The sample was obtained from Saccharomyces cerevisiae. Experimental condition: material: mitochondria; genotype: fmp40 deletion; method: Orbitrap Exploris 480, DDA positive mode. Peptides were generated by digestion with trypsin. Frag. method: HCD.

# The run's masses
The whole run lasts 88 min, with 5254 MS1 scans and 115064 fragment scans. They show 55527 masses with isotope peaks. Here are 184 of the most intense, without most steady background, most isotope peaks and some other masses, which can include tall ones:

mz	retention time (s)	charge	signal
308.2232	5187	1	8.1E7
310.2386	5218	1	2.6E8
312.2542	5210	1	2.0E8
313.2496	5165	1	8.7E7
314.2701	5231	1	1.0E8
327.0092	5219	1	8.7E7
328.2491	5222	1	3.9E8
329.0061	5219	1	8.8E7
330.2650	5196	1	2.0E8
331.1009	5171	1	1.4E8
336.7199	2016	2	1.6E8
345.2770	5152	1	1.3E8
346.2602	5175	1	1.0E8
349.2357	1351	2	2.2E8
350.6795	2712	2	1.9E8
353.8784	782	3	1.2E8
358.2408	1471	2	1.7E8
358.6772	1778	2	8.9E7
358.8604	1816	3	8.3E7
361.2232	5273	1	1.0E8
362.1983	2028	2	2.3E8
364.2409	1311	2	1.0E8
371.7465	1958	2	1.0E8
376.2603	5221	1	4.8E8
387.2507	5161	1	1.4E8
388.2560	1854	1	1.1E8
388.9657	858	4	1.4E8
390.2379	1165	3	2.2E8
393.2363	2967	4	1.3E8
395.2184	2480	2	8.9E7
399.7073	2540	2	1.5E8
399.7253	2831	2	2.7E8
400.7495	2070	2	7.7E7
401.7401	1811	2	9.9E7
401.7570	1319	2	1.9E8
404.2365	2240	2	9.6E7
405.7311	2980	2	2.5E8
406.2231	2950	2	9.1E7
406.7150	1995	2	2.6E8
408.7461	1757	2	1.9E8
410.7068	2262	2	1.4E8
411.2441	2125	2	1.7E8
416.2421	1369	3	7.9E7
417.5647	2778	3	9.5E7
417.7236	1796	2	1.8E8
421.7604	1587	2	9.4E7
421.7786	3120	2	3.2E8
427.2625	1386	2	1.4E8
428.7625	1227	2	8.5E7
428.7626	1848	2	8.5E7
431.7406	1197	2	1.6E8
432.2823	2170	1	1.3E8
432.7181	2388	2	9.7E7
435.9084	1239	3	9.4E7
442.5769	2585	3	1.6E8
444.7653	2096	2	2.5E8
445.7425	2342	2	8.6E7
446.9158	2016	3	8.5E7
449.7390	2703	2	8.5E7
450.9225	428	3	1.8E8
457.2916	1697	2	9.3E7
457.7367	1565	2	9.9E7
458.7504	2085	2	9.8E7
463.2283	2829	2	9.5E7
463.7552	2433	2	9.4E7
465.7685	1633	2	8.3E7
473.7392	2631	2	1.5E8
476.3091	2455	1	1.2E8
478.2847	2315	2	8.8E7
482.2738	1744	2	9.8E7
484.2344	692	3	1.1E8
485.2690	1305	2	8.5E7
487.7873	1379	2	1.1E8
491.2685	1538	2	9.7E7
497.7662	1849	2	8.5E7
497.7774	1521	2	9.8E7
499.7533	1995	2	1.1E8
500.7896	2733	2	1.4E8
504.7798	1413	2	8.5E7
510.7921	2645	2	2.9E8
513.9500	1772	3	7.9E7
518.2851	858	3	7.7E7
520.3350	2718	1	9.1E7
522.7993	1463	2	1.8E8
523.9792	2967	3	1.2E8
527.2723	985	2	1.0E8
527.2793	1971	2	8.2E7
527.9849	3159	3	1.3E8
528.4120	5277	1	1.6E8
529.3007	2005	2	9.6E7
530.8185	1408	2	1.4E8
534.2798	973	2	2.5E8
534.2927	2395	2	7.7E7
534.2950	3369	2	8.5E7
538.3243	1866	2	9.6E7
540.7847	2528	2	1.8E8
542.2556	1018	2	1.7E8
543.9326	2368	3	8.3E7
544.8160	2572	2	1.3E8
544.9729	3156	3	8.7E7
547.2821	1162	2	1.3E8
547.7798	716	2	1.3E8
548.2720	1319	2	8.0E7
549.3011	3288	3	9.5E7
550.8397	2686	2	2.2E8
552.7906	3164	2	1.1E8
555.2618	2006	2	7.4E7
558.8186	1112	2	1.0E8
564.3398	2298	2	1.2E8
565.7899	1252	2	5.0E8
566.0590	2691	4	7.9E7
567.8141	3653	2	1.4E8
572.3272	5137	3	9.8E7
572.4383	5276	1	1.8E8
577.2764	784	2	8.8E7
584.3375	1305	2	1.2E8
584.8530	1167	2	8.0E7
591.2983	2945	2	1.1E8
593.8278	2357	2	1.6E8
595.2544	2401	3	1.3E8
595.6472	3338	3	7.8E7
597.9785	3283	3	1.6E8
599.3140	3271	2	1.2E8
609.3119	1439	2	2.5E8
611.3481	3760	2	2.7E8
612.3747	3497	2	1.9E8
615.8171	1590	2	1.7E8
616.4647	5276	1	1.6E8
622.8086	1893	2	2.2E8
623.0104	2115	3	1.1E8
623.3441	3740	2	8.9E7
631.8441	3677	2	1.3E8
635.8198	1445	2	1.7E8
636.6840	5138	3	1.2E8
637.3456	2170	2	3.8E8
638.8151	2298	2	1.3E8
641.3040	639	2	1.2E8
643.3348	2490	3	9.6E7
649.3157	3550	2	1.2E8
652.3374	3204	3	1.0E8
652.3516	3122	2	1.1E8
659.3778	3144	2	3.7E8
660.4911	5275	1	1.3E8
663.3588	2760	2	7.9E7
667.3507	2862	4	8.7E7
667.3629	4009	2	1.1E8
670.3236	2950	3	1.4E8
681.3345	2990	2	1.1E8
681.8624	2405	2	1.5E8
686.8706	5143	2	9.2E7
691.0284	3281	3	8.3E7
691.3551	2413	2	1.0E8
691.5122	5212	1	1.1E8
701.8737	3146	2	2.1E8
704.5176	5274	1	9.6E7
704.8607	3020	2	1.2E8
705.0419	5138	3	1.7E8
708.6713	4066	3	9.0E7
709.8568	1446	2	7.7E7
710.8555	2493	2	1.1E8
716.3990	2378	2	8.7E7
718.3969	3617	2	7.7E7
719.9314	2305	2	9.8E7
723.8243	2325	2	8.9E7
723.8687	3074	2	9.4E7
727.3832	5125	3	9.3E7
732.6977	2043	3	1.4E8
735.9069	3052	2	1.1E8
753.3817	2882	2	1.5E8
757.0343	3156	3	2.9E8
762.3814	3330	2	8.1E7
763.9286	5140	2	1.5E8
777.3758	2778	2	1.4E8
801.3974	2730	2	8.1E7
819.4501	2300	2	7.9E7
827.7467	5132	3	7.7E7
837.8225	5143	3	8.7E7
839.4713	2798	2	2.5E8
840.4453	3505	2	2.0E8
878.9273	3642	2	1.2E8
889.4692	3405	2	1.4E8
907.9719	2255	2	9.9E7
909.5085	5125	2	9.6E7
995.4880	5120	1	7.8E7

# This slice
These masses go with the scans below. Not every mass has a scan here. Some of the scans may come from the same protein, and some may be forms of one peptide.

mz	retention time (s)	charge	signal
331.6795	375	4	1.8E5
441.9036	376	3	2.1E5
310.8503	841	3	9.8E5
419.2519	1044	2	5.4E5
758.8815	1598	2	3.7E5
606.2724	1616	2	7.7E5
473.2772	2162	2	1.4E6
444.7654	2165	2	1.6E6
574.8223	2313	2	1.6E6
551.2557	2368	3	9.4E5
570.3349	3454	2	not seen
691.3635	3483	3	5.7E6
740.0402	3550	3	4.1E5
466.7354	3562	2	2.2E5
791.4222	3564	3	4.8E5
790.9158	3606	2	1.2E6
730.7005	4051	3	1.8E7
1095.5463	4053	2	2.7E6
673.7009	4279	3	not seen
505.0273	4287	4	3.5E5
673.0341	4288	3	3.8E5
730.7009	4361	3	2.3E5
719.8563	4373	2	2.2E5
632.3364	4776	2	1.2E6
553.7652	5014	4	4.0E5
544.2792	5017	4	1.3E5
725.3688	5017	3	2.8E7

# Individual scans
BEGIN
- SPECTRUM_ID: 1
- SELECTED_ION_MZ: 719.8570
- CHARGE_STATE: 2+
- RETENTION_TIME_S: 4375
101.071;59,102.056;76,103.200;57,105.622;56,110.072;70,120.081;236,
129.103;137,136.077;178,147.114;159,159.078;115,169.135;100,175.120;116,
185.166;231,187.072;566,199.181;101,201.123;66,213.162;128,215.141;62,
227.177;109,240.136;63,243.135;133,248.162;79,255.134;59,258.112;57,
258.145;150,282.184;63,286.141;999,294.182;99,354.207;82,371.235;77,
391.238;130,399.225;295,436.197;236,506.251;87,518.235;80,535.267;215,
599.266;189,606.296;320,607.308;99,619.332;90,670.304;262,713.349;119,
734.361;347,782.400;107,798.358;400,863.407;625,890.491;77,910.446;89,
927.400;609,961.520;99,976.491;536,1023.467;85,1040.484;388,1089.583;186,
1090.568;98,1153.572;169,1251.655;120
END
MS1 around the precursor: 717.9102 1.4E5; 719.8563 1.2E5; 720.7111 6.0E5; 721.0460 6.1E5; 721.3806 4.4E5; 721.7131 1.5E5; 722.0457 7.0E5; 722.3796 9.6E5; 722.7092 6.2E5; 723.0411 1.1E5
Peak annotations:
b3	286.14
y8-CH4SO	863.41
y8	927.40
b2	187.07
y9-CH4SO	976.49
y7	798.36
y9	1040.48
y7-CH4SO	734.36
b4	399.23
y6	670.30
y4	436.20
int VL-CO	185.17
y5-CH4SO	535.27
y5	599.27
immonium Y	136.08
y10	1153.57
a3	258.15
int LE	243.14
int VL	213.16
y1	175.12
a2	159.08
int LL	227.18
int LL-CO	199.18
y9-NH3	1023.47
immonium E	102.06
int LE-CO	215.14
immonium Q	101.07
Potential peptides:
#1 GEVLLEQAYGGM(ox)R: confident, 99%
Source protein: Citrate synthase, mitochondrial (CIT1, P00890)

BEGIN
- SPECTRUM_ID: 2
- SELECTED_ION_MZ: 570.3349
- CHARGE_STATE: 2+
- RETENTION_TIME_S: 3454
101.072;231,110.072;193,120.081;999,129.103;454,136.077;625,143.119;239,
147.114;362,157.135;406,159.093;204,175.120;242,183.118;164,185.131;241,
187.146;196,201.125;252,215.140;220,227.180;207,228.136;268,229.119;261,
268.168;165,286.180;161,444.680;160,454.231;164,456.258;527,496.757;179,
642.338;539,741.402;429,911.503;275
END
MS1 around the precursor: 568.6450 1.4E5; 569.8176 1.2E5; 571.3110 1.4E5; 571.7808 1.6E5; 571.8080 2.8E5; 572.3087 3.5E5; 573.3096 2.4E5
Peak annotations:
y5	642.34
y4	456.26
y6	741.40
a2	157.14
y1	175.12
b2	185.13
immonium W	159.09
b3-H2O	268.17
b3	286.18
Potential peptides:
#1 AITIVWPPSR: confident, 99%
Source protein: Mitochondrial inner membrane protease subunit 2 (IMP2, P46972)

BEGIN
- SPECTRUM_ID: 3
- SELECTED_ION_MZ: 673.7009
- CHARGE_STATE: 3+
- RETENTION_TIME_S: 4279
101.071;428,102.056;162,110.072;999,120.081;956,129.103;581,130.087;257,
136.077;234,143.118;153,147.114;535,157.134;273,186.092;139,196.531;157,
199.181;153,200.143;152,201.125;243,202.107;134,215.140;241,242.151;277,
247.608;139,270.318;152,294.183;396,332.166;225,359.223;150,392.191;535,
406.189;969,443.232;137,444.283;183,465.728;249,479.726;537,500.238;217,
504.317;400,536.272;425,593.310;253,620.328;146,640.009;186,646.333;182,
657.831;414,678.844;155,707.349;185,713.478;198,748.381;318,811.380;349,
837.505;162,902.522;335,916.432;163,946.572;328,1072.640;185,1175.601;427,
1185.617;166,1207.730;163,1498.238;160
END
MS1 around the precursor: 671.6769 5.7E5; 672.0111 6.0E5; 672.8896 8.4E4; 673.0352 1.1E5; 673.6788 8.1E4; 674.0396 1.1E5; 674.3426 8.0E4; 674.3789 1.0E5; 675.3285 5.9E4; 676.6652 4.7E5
Peak annotations:
immonium H	110.07
b7²⁺	406.19
immonium F	120.08
y1-H2O	129.10
b8²⁺	479.73
y1	147.11
b9²⁺	536.27
y4	504.32
y2	294.18
b7	811.38
y8	946.57
b13-H2O²⁺	748.38
y1-NH3	130.09
int VT	201.13
b4	500.24
immonium E	102.06
Potential peptides:
#1 RDIDSSHFLLEVTPLFK selected as M+2: fairly confident, 90%
Source protein: Cytochrome c mitochondrial import factor CYC2 (CYC2, P38909)

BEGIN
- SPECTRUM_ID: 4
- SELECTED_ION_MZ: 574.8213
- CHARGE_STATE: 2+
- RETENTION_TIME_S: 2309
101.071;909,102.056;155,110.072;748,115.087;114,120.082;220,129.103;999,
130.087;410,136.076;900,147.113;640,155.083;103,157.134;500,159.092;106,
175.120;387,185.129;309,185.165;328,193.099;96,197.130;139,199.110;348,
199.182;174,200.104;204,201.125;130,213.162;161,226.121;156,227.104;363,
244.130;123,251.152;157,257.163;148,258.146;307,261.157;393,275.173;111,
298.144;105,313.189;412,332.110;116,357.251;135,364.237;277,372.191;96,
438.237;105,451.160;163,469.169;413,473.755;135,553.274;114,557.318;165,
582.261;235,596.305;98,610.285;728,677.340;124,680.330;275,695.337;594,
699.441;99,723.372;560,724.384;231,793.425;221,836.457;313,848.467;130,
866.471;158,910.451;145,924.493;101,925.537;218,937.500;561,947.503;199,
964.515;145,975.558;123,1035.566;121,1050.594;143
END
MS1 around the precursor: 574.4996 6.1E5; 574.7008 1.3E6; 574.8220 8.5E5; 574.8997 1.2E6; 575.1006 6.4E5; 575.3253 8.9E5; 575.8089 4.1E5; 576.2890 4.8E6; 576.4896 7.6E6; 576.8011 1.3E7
Peak annotations:
y1-H2O	129.10
immonium Q	101.07
immonium Y	136.08
y5	610.29
y1	147.11
y6	723.37
a2	157.13
b3	313.19
y1-NH3	130.09
y2	261.16
y7	836.46
b2	185.13
immonium E	102.06
y8	964.52
y8-H2O²⁺	473.76
y2-NH3	244.13
y3-H2O	372.19
Potential peptides:
#1 LAQLLGYENK: confident, 99%
Source protein: Citrate synthase, mitochondrial (CIT1, P00890)

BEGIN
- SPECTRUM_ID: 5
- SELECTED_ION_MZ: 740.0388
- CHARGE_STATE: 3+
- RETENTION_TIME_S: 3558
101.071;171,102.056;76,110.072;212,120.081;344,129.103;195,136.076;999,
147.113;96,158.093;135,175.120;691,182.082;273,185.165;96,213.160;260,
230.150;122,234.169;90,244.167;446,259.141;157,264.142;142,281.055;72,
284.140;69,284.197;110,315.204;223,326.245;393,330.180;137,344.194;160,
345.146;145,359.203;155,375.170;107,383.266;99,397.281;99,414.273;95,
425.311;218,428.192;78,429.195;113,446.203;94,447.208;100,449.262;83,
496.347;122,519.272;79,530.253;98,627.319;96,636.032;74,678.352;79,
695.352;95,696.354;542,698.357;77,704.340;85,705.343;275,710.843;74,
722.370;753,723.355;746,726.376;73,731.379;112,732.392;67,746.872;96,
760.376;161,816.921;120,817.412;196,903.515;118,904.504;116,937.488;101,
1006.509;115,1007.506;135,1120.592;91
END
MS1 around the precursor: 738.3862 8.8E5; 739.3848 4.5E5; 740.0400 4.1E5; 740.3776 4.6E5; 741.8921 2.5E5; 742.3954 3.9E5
Peak annotations:
immonium Y	136.08
int VLL	326.25
y1	182.08
immonium H	110.07
immonium Q	101.07
b14²⁺	760.38
b3	344.19
y2	345.15
b2	230.15
b15²⁺	816.92
b8	937.49
int GVLL	383.27
b5	627.32
b13²⁺	710.84
Potential peptides:
#1 TKNPWPNVDSHSGVLLQYY: fairly confident, 95%
Source protein: Citrate synthase, mitochondrial (CIT1, P00890)

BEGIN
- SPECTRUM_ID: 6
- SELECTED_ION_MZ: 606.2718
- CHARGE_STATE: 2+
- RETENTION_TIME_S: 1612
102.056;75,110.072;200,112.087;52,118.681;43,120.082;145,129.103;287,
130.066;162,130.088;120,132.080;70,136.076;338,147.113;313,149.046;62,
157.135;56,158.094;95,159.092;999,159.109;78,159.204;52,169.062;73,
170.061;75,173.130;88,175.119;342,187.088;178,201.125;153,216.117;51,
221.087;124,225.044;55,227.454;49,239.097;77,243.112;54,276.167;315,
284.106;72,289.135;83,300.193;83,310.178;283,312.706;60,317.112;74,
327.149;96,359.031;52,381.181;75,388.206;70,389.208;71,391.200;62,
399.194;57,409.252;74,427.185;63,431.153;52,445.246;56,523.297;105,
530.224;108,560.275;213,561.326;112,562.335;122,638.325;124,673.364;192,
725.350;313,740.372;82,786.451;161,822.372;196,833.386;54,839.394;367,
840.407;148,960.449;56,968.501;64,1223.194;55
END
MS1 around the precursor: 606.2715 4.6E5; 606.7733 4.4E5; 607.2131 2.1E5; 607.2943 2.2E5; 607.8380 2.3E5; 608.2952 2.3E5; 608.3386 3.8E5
Peak annotations:
immonium W	159.09
y7	839.39
immonium Y	136.08
y6	725.35
y1	147.11
y1-H2O	129.10
y2	310.18
y7-NH3	822.37
y5	638.33
y1-NH3	130.09
y4	523.30
a1	102.06
y3	409.25
int NSD	317.11
b2-H2O	169.06
int NSDN	431.15
Potential peptides:
#1 EGWNSDNVYK: confident, 99%
Source protein: Cytochrome c mitochondrial import factor CYC2 (CYC2, P38909)

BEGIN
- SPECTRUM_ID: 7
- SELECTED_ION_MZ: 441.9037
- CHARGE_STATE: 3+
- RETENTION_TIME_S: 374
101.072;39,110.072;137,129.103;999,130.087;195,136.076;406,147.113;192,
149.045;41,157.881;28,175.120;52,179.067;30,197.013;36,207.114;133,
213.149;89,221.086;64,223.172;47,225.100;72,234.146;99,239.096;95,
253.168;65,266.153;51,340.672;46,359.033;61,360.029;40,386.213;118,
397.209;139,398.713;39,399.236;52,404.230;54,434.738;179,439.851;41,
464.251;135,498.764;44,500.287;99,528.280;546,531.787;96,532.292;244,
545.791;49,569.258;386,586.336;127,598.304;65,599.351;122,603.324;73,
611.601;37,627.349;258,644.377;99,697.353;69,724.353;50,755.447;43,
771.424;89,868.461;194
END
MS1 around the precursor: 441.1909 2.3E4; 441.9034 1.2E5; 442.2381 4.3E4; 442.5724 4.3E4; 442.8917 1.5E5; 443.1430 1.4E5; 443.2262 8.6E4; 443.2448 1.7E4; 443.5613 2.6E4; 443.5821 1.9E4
Peak annotations:
y1-H2O	129.10
b4	528.28
immonium Y	136.08
y5	569.26
b5	627.35
y1-NH3	130.09
y1	147.11
y3	397.21
b8²⁺	464.25
a5	599.35
a4	500.29
y2	234.15
y6	697.35
b2-NH3	253.17
b3	399.24
y6-NH3²⁺	340.67
b6	755.45
y7²⁺	398.71
Potential peptides:
#1 LREEVKGDYSK: confident, 99%
Source protein: Citrate synthase, mitochondrial (CIT1, P00890)

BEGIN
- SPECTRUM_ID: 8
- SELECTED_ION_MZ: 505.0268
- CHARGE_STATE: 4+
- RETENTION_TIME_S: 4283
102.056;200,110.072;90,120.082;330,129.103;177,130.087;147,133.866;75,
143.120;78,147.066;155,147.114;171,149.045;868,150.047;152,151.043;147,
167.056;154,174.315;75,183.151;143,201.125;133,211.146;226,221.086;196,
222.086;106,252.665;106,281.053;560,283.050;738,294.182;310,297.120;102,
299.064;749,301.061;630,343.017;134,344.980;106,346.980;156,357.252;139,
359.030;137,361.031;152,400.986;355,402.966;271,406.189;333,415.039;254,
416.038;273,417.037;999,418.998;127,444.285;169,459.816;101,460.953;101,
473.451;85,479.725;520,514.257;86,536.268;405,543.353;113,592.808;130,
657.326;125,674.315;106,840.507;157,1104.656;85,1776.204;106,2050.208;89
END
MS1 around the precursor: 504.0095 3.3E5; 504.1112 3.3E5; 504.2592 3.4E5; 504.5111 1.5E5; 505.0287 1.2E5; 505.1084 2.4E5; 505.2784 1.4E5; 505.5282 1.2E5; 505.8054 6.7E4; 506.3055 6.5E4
Peak annotations:
b8²⁺	479.73
b9²⁺	536.27
b7²⁺	406.19
immonium F	120.08
y2	294.18
immonium E	102.06
y1-H2O	129.10
y1	147.11
y1-NH3	130.09
b10²⁺	592.81
b11²⁺	657.33
b6	674.32
y4²⁺	252.67
immonium H	110.07
Potential peptides:
#1 RDIDSSHFLLEVTPLFK: confident, 99%
Source protein: Cytochrome c mitochondrial import factor CYC2 (CYC2, P38909)

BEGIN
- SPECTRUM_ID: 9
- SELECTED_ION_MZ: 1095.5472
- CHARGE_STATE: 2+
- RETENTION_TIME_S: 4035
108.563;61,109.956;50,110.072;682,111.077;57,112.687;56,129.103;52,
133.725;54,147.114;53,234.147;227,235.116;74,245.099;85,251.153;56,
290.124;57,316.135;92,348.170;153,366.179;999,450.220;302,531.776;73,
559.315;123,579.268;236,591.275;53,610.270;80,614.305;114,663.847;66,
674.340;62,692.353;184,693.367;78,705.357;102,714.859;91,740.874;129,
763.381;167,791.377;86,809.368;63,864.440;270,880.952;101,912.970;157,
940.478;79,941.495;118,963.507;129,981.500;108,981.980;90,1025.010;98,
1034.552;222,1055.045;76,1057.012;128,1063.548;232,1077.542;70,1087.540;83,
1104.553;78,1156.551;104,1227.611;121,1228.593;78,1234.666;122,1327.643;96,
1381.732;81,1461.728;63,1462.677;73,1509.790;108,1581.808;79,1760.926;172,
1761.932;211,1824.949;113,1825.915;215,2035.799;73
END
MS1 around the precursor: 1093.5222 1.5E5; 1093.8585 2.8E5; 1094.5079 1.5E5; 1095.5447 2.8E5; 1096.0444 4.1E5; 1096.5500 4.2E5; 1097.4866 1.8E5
Peak annotations:
b3	366.18
immonium H	110.07
y4	450.22
y8	864.44
y5	579.27
p-CH4SO²⁺	1063.55
y2	234.15
y10	1034.55
y17-CH4SO iso1	1761.93
y6	692.35
y17-CH4SO	1760.93
y7	763.38
y17²⁺	912.97
b3-H2O	348.17
y9	963.51
b14-H2O²⁺	740.87
y12	1234.67
b11	1227.61
b11²⁺	614.31
y14	1509.79
y18²⁺	981.50
b10	1156.55
b13-H2O²⁺	705.36
int PM(ox)A	316.14
int PM(ox)	245.10
y13	1381.73
b5	610.27
b7	809.37
y6-H2O	674.34
immonium H iso1	111.08
int LH	251.15
y1	147.11
y1-H2O	129.10
Potential peptides:
#1 DLHPM(ox)AQFSIAVTALESESK: confident, 99%
Source protein: Citrate synthase, mitochondrial (CIT1, P00890) (or a close relative)

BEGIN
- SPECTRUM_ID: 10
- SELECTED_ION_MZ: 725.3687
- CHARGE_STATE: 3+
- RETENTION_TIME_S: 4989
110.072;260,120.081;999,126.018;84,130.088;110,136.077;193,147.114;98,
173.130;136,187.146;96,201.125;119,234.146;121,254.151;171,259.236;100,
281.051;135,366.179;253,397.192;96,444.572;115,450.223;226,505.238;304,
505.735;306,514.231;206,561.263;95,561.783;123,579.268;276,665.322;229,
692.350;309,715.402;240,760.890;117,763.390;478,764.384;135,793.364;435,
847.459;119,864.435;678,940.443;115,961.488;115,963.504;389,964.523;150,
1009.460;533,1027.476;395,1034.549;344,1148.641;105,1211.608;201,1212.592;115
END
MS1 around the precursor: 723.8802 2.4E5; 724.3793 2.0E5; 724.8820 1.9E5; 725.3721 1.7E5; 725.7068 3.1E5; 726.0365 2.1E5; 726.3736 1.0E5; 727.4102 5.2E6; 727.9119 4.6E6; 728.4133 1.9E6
Compared with scan 9, the neutral mass is about 16.00 Da lighter. Shared peaks include scan 9's y2, y4, y5, y6, y7, y8, y9 and y10. Moved by the same mass: scan 9's b7 to 793.36, b11 to 1211.61.
Peak annotations:
immonium F	120.08
y8	864.44
b9-H2O	1009.46
y7	763.39
b7	793.36
b9	1027.48
y9	963.50
y10	1034.55
y6	692.35
b9-NH3²⁺	505.74
b9-H2O²⁺	505.24
y5	579.27
immonium H	110.07
b3	366.18
b6	665.32
y4	450.22
b9²⁺	514.23
b11	1211.61
b10-H2O²⁺	561.78
y2	234.15
a2	201.13
b8	940.44
y1-NH3	130.09
y1	147.11
b7²⁺	397.19
y5-H2O	561.26
Potential peptides:
#1 DLHPMAQFSIAVTALESESK: confident, 99%
Source protein: Citrate synthase, mitochondrial (CIT1, P00890) (or a close relative)

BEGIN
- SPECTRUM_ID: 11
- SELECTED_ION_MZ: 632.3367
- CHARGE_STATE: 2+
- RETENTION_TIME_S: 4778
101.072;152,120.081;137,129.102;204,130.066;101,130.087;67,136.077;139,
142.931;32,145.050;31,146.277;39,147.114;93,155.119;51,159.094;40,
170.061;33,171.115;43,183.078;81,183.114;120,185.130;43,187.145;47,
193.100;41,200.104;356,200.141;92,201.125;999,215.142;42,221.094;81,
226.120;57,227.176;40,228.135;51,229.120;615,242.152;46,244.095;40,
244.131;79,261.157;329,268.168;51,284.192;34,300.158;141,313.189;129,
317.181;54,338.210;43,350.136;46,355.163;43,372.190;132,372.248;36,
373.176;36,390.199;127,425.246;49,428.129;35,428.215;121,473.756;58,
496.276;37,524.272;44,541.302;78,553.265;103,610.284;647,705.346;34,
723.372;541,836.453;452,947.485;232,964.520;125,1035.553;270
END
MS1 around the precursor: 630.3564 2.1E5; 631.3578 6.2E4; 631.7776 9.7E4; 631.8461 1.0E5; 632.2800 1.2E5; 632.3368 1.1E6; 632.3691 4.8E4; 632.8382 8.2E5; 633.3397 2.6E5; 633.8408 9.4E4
Relative to scan 4, this peptide measures about 115.03 Da heavier. Recurring here: scan 4's y1, y2, y5, y6, y7 and y8. Shifted by that mass: that scan's b2 to 300.16 (b3 here), b3 to 428.22 (b4 here).
Peak annotations:
a2	201.13
y5	610.28
b2	229.12
y6	723.37
y7	836.45
int AQ	200.10
y2	261.16
y9	1035.55
y8-NH3	947.49
y1-H2O	129.10
immonium Q	101.07
b3	300.16
immonium Y	136.08
y3-H2O	372.19
int LAQ	313.19
y3	390.20
y8	964.52
b4	428.22
y4	553.27
y1	147.11
int GY	221.09
y2-NH3	244.13
b5	541.30
y1-NH3	130.09
y8-H2O²⁺	473.76
int GYE	350.14
int QL	242.15
b5-NH3	524.27
int LG	171.12
int LA	185.13
int GY-CO	193.10
int EN	244.10
int LL	227.18
y3-NH3	373.18
Potential peptides:
#1 N(deam)LAQLLGYENK: confident, 98%
Source protein: Citrate synthase, mitochondrial (CIT1, P00890)

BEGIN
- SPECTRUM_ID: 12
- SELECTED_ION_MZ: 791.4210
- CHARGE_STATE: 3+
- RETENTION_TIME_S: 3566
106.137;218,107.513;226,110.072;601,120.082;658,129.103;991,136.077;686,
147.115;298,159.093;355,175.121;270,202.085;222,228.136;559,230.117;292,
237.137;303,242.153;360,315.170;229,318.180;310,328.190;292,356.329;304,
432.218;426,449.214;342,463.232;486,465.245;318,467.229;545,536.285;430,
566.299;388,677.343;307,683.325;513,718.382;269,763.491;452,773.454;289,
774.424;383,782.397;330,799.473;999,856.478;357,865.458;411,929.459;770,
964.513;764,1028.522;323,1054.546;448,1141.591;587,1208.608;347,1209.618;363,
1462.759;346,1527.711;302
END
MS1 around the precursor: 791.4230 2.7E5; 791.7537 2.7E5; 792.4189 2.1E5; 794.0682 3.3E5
Peak annotations:
y1-H2O	129.10
y9	929.46
immonium F	120.08
b2	228.14
y7	683.33
y6	536.29
y9-CH4SO	865.46
y8	782.40
y10	1028.52
y5	465.25
y4	318.18
y1	147.12
b3	315.17
Potential peptides:
#1 INSSTTIKPTATQVFVM(ox)AFGGGK selected as M+1: fairly confident, 90%
Source protein: Histidine--tRNA ligase, mitochondrial (HTS1, P07263)

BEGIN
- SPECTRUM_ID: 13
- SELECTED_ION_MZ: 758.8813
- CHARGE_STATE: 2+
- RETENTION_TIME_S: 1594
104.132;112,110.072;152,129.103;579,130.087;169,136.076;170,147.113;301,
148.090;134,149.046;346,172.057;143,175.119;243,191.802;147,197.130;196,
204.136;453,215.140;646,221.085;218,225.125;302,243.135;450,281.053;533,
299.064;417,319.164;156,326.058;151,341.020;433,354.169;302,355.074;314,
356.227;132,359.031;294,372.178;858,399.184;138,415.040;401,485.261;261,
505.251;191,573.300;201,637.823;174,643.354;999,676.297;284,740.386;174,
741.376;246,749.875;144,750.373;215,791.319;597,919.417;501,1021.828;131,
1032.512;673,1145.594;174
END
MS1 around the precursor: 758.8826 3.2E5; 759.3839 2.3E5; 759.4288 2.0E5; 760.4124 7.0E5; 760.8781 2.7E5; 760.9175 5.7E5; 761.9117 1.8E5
Peak annotations:
b3	372.18
y10	1032.51
a2	215.14
y8	791.32
y1-H2O	129.10
y9	919.42
y2	204.14
b2	243.14
b3-H2O	354.17
b2-H2O	225.13
y1	147.11
y7	676.30
b4	485.26
p-NH3²⁺	750.37
y11²⁺	573.30
y12²⁺	637.82
y11	1145.59
y1-NH3	130.09
y3	319.16
p-H2O²⁺	749.88
Potential peptides:
#1 EIEILKDGDNADGK: confident, 99%
Source protein: Cytochrome c mitochondrial import factor CYC2 (CYC2, P38909)

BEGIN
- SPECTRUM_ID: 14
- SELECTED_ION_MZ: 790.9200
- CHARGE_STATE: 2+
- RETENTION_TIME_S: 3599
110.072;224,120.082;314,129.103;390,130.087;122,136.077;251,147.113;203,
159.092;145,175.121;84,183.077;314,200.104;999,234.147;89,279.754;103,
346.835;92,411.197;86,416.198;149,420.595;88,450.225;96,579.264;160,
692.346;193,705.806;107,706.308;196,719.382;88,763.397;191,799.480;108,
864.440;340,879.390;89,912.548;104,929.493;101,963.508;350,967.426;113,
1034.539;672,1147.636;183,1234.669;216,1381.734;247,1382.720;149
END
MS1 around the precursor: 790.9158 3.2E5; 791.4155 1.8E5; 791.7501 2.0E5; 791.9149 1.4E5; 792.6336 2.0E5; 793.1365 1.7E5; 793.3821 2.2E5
Relative to scan 10, this peptide measures about 593.26 Da lighter. The peaks in common include that scan's y2, y4, y5, y6, y7, y8, y9 and y10. Shifted by that mass: that scan's b7 to 200.10 (b2 here).
Peak annotations:
b2	200.10
y10	1034.54
y1-H2O	129.10
y9	963.51
y8	864.44
immonium F	120.08
b2-NH3	183.08
y13	1381.73
y12	1234.67
y1	147.11
y6	692.35
y7	763.40
y11	1147.64
y5	579.26
b4-H2O	416.20
y1-NH3	130.09
y4	450.23
y2	234.15
Potential peptides:
#1 AQFSIAVTALESESK: confident, 99%
Source protein: Citrate synthase, mitochondrial (CIT1, P00890) (or a close relative)

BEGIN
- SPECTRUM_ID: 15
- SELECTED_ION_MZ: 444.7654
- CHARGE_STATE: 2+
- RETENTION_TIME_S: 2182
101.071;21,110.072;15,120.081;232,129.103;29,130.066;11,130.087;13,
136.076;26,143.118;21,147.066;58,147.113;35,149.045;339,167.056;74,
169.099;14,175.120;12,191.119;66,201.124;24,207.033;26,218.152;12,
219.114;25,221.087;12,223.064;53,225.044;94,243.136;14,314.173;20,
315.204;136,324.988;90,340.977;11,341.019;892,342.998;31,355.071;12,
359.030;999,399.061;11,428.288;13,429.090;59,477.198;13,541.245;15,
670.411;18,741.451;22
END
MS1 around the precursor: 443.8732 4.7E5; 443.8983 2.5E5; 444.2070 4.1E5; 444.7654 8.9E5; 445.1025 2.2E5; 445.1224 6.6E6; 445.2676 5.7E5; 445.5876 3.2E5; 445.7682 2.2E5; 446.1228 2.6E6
Peak annotations:
immonium F	120.08
y3	315.20
a2	191.12
y1	147.11
y1-H2O	129.10
b2	219.11
y2-NH3	201.12
y7	741.45
y6	670.41
y1-NH3	130.09
y4	428.29
y2	218.15
Potential peptides:
#1 FAEIIPAK: confident, 99%
Source protein: Citrate synthase, mitochondrial (CIT1, P00890)

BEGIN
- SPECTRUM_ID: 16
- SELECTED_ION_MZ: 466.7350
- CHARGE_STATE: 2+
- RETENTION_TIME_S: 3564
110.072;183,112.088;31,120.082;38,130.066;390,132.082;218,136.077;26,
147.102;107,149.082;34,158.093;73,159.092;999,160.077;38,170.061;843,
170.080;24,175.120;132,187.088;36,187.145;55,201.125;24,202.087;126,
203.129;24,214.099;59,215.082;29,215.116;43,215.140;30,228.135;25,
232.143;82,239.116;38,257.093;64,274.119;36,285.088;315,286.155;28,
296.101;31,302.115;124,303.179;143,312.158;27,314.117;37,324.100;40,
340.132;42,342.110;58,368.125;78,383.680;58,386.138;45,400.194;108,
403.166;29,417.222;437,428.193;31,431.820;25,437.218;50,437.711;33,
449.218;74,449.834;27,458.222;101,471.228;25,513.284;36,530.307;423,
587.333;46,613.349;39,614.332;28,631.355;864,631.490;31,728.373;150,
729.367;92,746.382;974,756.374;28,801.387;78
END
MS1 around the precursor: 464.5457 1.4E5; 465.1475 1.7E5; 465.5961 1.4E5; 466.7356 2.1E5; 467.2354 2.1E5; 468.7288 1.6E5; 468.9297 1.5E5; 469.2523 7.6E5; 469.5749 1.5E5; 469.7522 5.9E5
Peak annotations:
immonium W	159.09
y7	746.38
y6	631.36
y4	417.22
y5	530.31
y7-H2O	728.37
y3	303.18
y1	175.12
b2	302.12
y4-NH3	400.19
p-NH3²⁺	458.22
y2	232.14
y1-NH3	158.09
int TL-CO	187.15
y2-NH3	215.12
y6-H2O	613.35
a2	274.12
y5-NH3	513.28
immonium R-NH3	112.09
int TL	215.14
b3	403.17
y3-NH3	286.16
y6-NH3	614.33
int LN	228.14
Potential peptides:
#1 WDTLNAGR: confident, 99%
Source protein: Citrate synthase, mitochondrial (CIT1, P00890)

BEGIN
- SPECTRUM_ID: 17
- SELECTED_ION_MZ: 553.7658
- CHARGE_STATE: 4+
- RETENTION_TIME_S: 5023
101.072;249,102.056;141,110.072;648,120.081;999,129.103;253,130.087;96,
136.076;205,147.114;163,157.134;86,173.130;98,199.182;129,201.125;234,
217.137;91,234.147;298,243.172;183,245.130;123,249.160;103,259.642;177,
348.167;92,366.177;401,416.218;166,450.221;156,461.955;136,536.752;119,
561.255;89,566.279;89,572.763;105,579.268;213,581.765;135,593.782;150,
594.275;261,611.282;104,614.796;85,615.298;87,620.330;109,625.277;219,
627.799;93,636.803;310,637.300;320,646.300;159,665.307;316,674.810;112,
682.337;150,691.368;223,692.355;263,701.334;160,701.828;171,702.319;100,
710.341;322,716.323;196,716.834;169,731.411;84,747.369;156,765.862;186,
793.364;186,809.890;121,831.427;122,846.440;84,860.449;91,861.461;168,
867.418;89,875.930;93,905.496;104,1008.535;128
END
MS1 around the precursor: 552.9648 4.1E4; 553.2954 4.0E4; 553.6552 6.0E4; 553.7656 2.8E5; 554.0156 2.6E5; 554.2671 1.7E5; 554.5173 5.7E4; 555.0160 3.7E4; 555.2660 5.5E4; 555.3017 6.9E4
Peak annotations: -
Potential peptides: unassigned

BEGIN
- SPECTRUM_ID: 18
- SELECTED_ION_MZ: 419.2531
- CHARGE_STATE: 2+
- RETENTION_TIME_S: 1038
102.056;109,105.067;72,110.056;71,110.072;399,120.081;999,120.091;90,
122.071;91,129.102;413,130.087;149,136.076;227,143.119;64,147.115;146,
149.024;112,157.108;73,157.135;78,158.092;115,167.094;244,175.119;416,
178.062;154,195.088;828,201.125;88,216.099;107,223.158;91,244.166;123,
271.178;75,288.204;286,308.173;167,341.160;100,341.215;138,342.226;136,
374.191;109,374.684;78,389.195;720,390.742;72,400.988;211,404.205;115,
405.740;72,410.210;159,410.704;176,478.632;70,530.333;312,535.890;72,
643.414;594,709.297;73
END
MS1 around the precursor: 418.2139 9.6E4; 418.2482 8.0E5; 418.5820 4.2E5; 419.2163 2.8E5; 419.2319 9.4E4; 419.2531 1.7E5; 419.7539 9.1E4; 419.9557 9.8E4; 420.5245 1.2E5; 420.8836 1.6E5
Peak annotations:
b2	195.09
y5	643.41
y1	175.12
immonium H	110.07
y4	530.33
y2	288.20
a2	167.09
b3	308.17
y1-NH3	158.09
immonium E	102.06
y2-NH3	271.18
y1-H2O	157.11
y6²⁺	390.74
Potential peptides:
#1 GHIIEIR: confident, 99%
Source protein: Cytochrome c mitochondrial import factor CYC2 (CYC2, P38909)

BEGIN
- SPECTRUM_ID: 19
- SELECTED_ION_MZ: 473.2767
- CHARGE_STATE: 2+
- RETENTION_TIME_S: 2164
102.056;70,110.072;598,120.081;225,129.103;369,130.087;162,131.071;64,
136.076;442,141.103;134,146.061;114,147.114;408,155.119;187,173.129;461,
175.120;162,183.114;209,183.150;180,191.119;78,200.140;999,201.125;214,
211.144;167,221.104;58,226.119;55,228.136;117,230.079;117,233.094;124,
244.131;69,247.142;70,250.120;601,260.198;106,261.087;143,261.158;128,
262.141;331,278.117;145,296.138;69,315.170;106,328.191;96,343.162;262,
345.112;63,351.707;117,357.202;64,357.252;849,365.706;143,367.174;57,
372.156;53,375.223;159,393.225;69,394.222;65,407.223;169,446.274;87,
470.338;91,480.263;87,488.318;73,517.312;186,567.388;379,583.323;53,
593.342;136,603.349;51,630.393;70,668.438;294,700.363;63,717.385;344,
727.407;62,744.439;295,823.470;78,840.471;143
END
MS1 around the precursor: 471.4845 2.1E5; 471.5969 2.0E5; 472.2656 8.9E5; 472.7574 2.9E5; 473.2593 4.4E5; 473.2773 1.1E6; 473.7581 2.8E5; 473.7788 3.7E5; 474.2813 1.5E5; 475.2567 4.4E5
Peak annotations:
y3	357.25
a2	250.12
immonium Y	136.08
y1	147.11
y5	567.39
y1-H2O	129.10
y6	668.44
y1-NH3	130.09
b2	278.12
b2-NH3	261.09
y2	260.20
y4	470.34
Potential peptides:
#1 NYTPLPLK: confident, 99%
Source protein: Cytochrome c mitochondrial import factor CYC2 (CYC2, P38909)
Looks chimeric with: SINLAISAR [z=2] - y1 175.12, b2 201.13, b3 315.17, y4 446.27, y5 517.31, y6 630.39, y7 744.44

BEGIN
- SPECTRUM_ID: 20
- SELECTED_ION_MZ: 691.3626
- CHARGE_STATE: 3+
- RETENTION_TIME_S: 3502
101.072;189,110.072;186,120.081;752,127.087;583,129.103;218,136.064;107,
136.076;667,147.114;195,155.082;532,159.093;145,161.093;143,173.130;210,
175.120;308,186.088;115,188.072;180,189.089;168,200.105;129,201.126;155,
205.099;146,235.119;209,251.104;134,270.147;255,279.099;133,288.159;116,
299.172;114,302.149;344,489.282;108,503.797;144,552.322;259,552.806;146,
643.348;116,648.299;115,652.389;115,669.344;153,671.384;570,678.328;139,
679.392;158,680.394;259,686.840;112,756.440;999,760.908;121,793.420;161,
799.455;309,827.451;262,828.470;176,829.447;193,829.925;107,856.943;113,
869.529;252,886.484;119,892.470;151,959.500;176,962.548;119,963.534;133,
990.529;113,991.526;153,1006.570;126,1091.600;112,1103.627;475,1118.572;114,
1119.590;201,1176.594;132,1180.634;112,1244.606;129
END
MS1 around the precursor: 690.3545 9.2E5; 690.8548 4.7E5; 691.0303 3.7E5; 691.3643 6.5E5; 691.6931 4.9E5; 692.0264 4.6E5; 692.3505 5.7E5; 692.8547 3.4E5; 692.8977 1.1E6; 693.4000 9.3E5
Peak annotations:
y6	756.44
immonium F	120.08
immonium Y	136.08
a2	127.09
b2	155.08
y9	1103.63
b3	302.15
y1	175.12
y9²⁺	552.32
y7	869.53
int PH	235.12
immonium H	110.07
y15²⁺	959.50
y8²⁺	503.80
int DY-CO	251.10
int DY	279.10
y8	1006.57
Potential peptides:
#1 GPFIDYEFPHLPNELKR: fairly confident, 90%
Source protein: Cytochrome c mitochondrial import factor CYC2 (CYC2, P38909)

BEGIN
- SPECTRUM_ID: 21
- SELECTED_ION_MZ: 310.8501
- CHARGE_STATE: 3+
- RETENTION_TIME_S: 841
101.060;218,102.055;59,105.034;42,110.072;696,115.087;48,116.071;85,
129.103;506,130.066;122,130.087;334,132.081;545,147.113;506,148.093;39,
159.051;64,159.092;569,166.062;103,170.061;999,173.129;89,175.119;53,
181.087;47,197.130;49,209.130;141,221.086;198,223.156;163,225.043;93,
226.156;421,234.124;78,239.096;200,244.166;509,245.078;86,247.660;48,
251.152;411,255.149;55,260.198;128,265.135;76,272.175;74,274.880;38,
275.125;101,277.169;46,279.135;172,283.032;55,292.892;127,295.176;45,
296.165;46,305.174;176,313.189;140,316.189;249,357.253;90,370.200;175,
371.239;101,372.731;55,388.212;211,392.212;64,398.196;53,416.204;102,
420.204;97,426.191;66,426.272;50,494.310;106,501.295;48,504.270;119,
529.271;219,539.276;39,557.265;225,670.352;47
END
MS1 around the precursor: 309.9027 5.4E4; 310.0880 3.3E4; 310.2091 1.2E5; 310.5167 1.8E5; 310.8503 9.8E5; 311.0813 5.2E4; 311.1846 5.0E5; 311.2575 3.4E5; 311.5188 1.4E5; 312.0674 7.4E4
Peak annotations:
immonium H	110.07
immonium W	159.09
y2	244.17
y1-H2O	129.10
y1	147.11
y2-H2O	226.16
y1-NH3	130.09
y5²⁺	316.19
int LHH	388.21
p-NH3³⁺	305.17
y4	494.31
y3	357.25
a2	272.18
y6²⁺	372.73
y4²⁺	247.66
int LHHL	501.30
Potential peptides:
#1 WLHHLPK: confident, 99%
Source protein: Cytochrome c mitochondrial import factor CYC2 (CYC2, P38909)

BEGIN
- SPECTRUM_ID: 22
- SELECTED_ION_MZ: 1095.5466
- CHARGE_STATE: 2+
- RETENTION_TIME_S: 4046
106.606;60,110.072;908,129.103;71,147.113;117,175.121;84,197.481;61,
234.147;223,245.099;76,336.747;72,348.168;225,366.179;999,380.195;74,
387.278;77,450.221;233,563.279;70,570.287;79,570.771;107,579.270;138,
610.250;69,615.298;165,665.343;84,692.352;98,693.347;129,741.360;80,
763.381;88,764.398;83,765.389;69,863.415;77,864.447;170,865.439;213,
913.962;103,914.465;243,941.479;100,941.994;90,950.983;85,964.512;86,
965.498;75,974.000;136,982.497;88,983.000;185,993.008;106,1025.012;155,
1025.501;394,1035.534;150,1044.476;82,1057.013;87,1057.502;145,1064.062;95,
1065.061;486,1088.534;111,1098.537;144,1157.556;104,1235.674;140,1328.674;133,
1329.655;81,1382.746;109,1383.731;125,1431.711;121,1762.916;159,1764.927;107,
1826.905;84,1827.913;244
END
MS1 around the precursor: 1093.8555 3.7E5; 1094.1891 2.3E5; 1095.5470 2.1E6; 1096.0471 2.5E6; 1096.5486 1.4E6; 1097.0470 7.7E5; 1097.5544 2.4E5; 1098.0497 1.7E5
The same precursor as scan 9 and at about the same time. The peaks in common include that scan's b3, y1, y2, y4, y5, y6, y7 and y8.
Peak annotations:
b3	366.18
immonium H	110.07
b17	1827.91
b17²⁺	914.47
y4	450.22
b3-H2O	348.17
y2	234.15
y8	864.45
y5	579.27
y1	147.11
y6	692.35
y7	763.38
b14-NH3²⁺	741.36
y1-H2O	129.10
Potential peptides:
#1 DLHPM(ox)AQFSIAVTALESESK: fairly confident, 90%
Source protein: Citrate synthase, mitochondrial (CIT1, P00890) (or a close relative)

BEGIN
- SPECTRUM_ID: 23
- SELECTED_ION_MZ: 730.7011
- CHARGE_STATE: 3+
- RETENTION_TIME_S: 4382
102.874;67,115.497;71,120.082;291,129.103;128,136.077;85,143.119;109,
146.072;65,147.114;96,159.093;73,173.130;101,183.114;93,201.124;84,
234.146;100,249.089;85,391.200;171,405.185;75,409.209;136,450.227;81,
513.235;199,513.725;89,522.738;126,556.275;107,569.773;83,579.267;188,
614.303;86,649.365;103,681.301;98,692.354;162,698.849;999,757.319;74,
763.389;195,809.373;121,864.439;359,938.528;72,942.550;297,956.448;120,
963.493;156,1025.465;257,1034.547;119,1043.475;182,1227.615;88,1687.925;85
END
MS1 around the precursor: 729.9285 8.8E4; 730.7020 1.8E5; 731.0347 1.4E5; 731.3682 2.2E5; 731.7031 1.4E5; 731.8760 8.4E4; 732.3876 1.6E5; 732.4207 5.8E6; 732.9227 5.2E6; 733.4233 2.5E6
The same neutral mass as scan 9, at another charge, but 6 min later. Recurring here: that scan's y2, y4, y5, y6, y7, y8, y9 and y10.
Peak annotations:
y8	864.44
immonium F	120.08
b9-H2O	1025.47
b9-H2O²⁺	513.24
y7	763.39
y5	579.27
b9	1043.48
y6	692.35
y9	963.49
y1-H2O	129.10
b7	809.37
b8	956.45
y10	1034.55
y2	234.15
b6	681.30
y1	147.11
b9-NH3²⁺	513.73
b11	1227.62
b11²⁺	614.30
a2	201.12
b10-H2O²⁺	569.77
y4	450.23
b7²⁺	405.19
Potential peptides:
#1 DLHPM(ox)AQFSIAVTALESESK: confident, 99%
Source protein: Citrate synthase, mitochondrial (CIT1, P00890) (or a close relative)

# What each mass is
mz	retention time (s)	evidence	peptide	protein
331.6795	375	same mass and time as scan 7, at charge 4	LREEVKGDYSK	CIT1
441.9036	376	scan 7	LREEVKGDYSK	CIT1
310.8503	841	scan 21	WLHHLPK	CYC2
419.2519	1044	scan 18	GHIIEIR	CYC2
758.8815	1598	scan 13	EIEILKDGDNADGK	CYC2
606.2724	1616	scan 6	EGWNSDNVYK	CYC2
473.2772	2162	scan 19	NYTPLPLK	CYC2
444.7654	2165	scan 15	FAEIIPAK	CIT1
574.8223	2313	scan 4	LAQLLGYENK	CIT1
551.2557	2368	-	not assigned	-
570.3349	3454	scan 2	AITIVWPPSR	IMP2
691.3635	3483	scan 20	GPFIDYEFPHLPNELKR	CYC2
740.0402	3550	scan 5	TKNPWPNVDSHSGVLLQYY	CIT1
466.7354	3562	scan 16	WDTLNAGR	CIT1
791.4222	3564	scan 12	INSSTTIKPTATQVFVM(ox)AFGGGK selected as M+1	HTS1
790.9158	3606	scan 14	AQFSIAVTALESESK	CIT1 (or a close relative)
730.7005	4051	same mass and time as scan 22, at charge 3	DLHPM(ox)AQFSIAVTALESESK	CIT1 (or a close relative)
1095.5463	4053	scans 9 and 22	DLHPM(ox)AQFSIAVTALESESK	CIT1 (or a close relative)
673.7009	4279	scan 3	RDIDSSHFLLEVTPLFK selected as M+2	CYC2
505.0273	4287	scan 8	RDIDSSHFLLEVTPLFK	CYC2
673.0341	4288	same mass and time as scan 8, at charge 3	RDIDSSHFLLEVTPLFK	CYC2
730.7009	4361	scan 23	DLHPM(ox)AQFSIAVTALESESK	CIT1 (or a close relative)
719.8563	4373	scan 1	GEVLLEQAYGGM(ox)R	CIT1
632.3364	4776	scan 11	N(deam)LAQLLGYENK	CIT1
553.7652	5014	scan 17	not assigned	-
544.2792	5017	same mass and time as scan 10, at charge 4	DLHPMAQFSIAVTALESESK	CIT1 (or a close relative)
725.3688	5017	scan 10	DLHPMAQFSIAVTALESESK	CIT1 (or a close relative)

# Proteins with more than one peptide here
- Scans 1, 4, 5, 7, 9, 10, 11, 14, 15, 16, 22 and 23: 9 peptides of Citrate synthase, mitochondrial (CIT1, P00890). These scans cover residues 49-56, 73-85, 173-192, 250-260, 326-336, 344-351 and 405-423 of its 479 residues. 2 of the peptides could also come from a close relative.
- Scans 3, 6, 8, 13, 18, 19, 20 and 21: 7 peptides of Cytochrome c mitochondrial import factor CYC2 (CYC2, P38909). These scans cover residues 74-90, 119-126, 133-146, 162-192 and 355-364 of its 366 residues.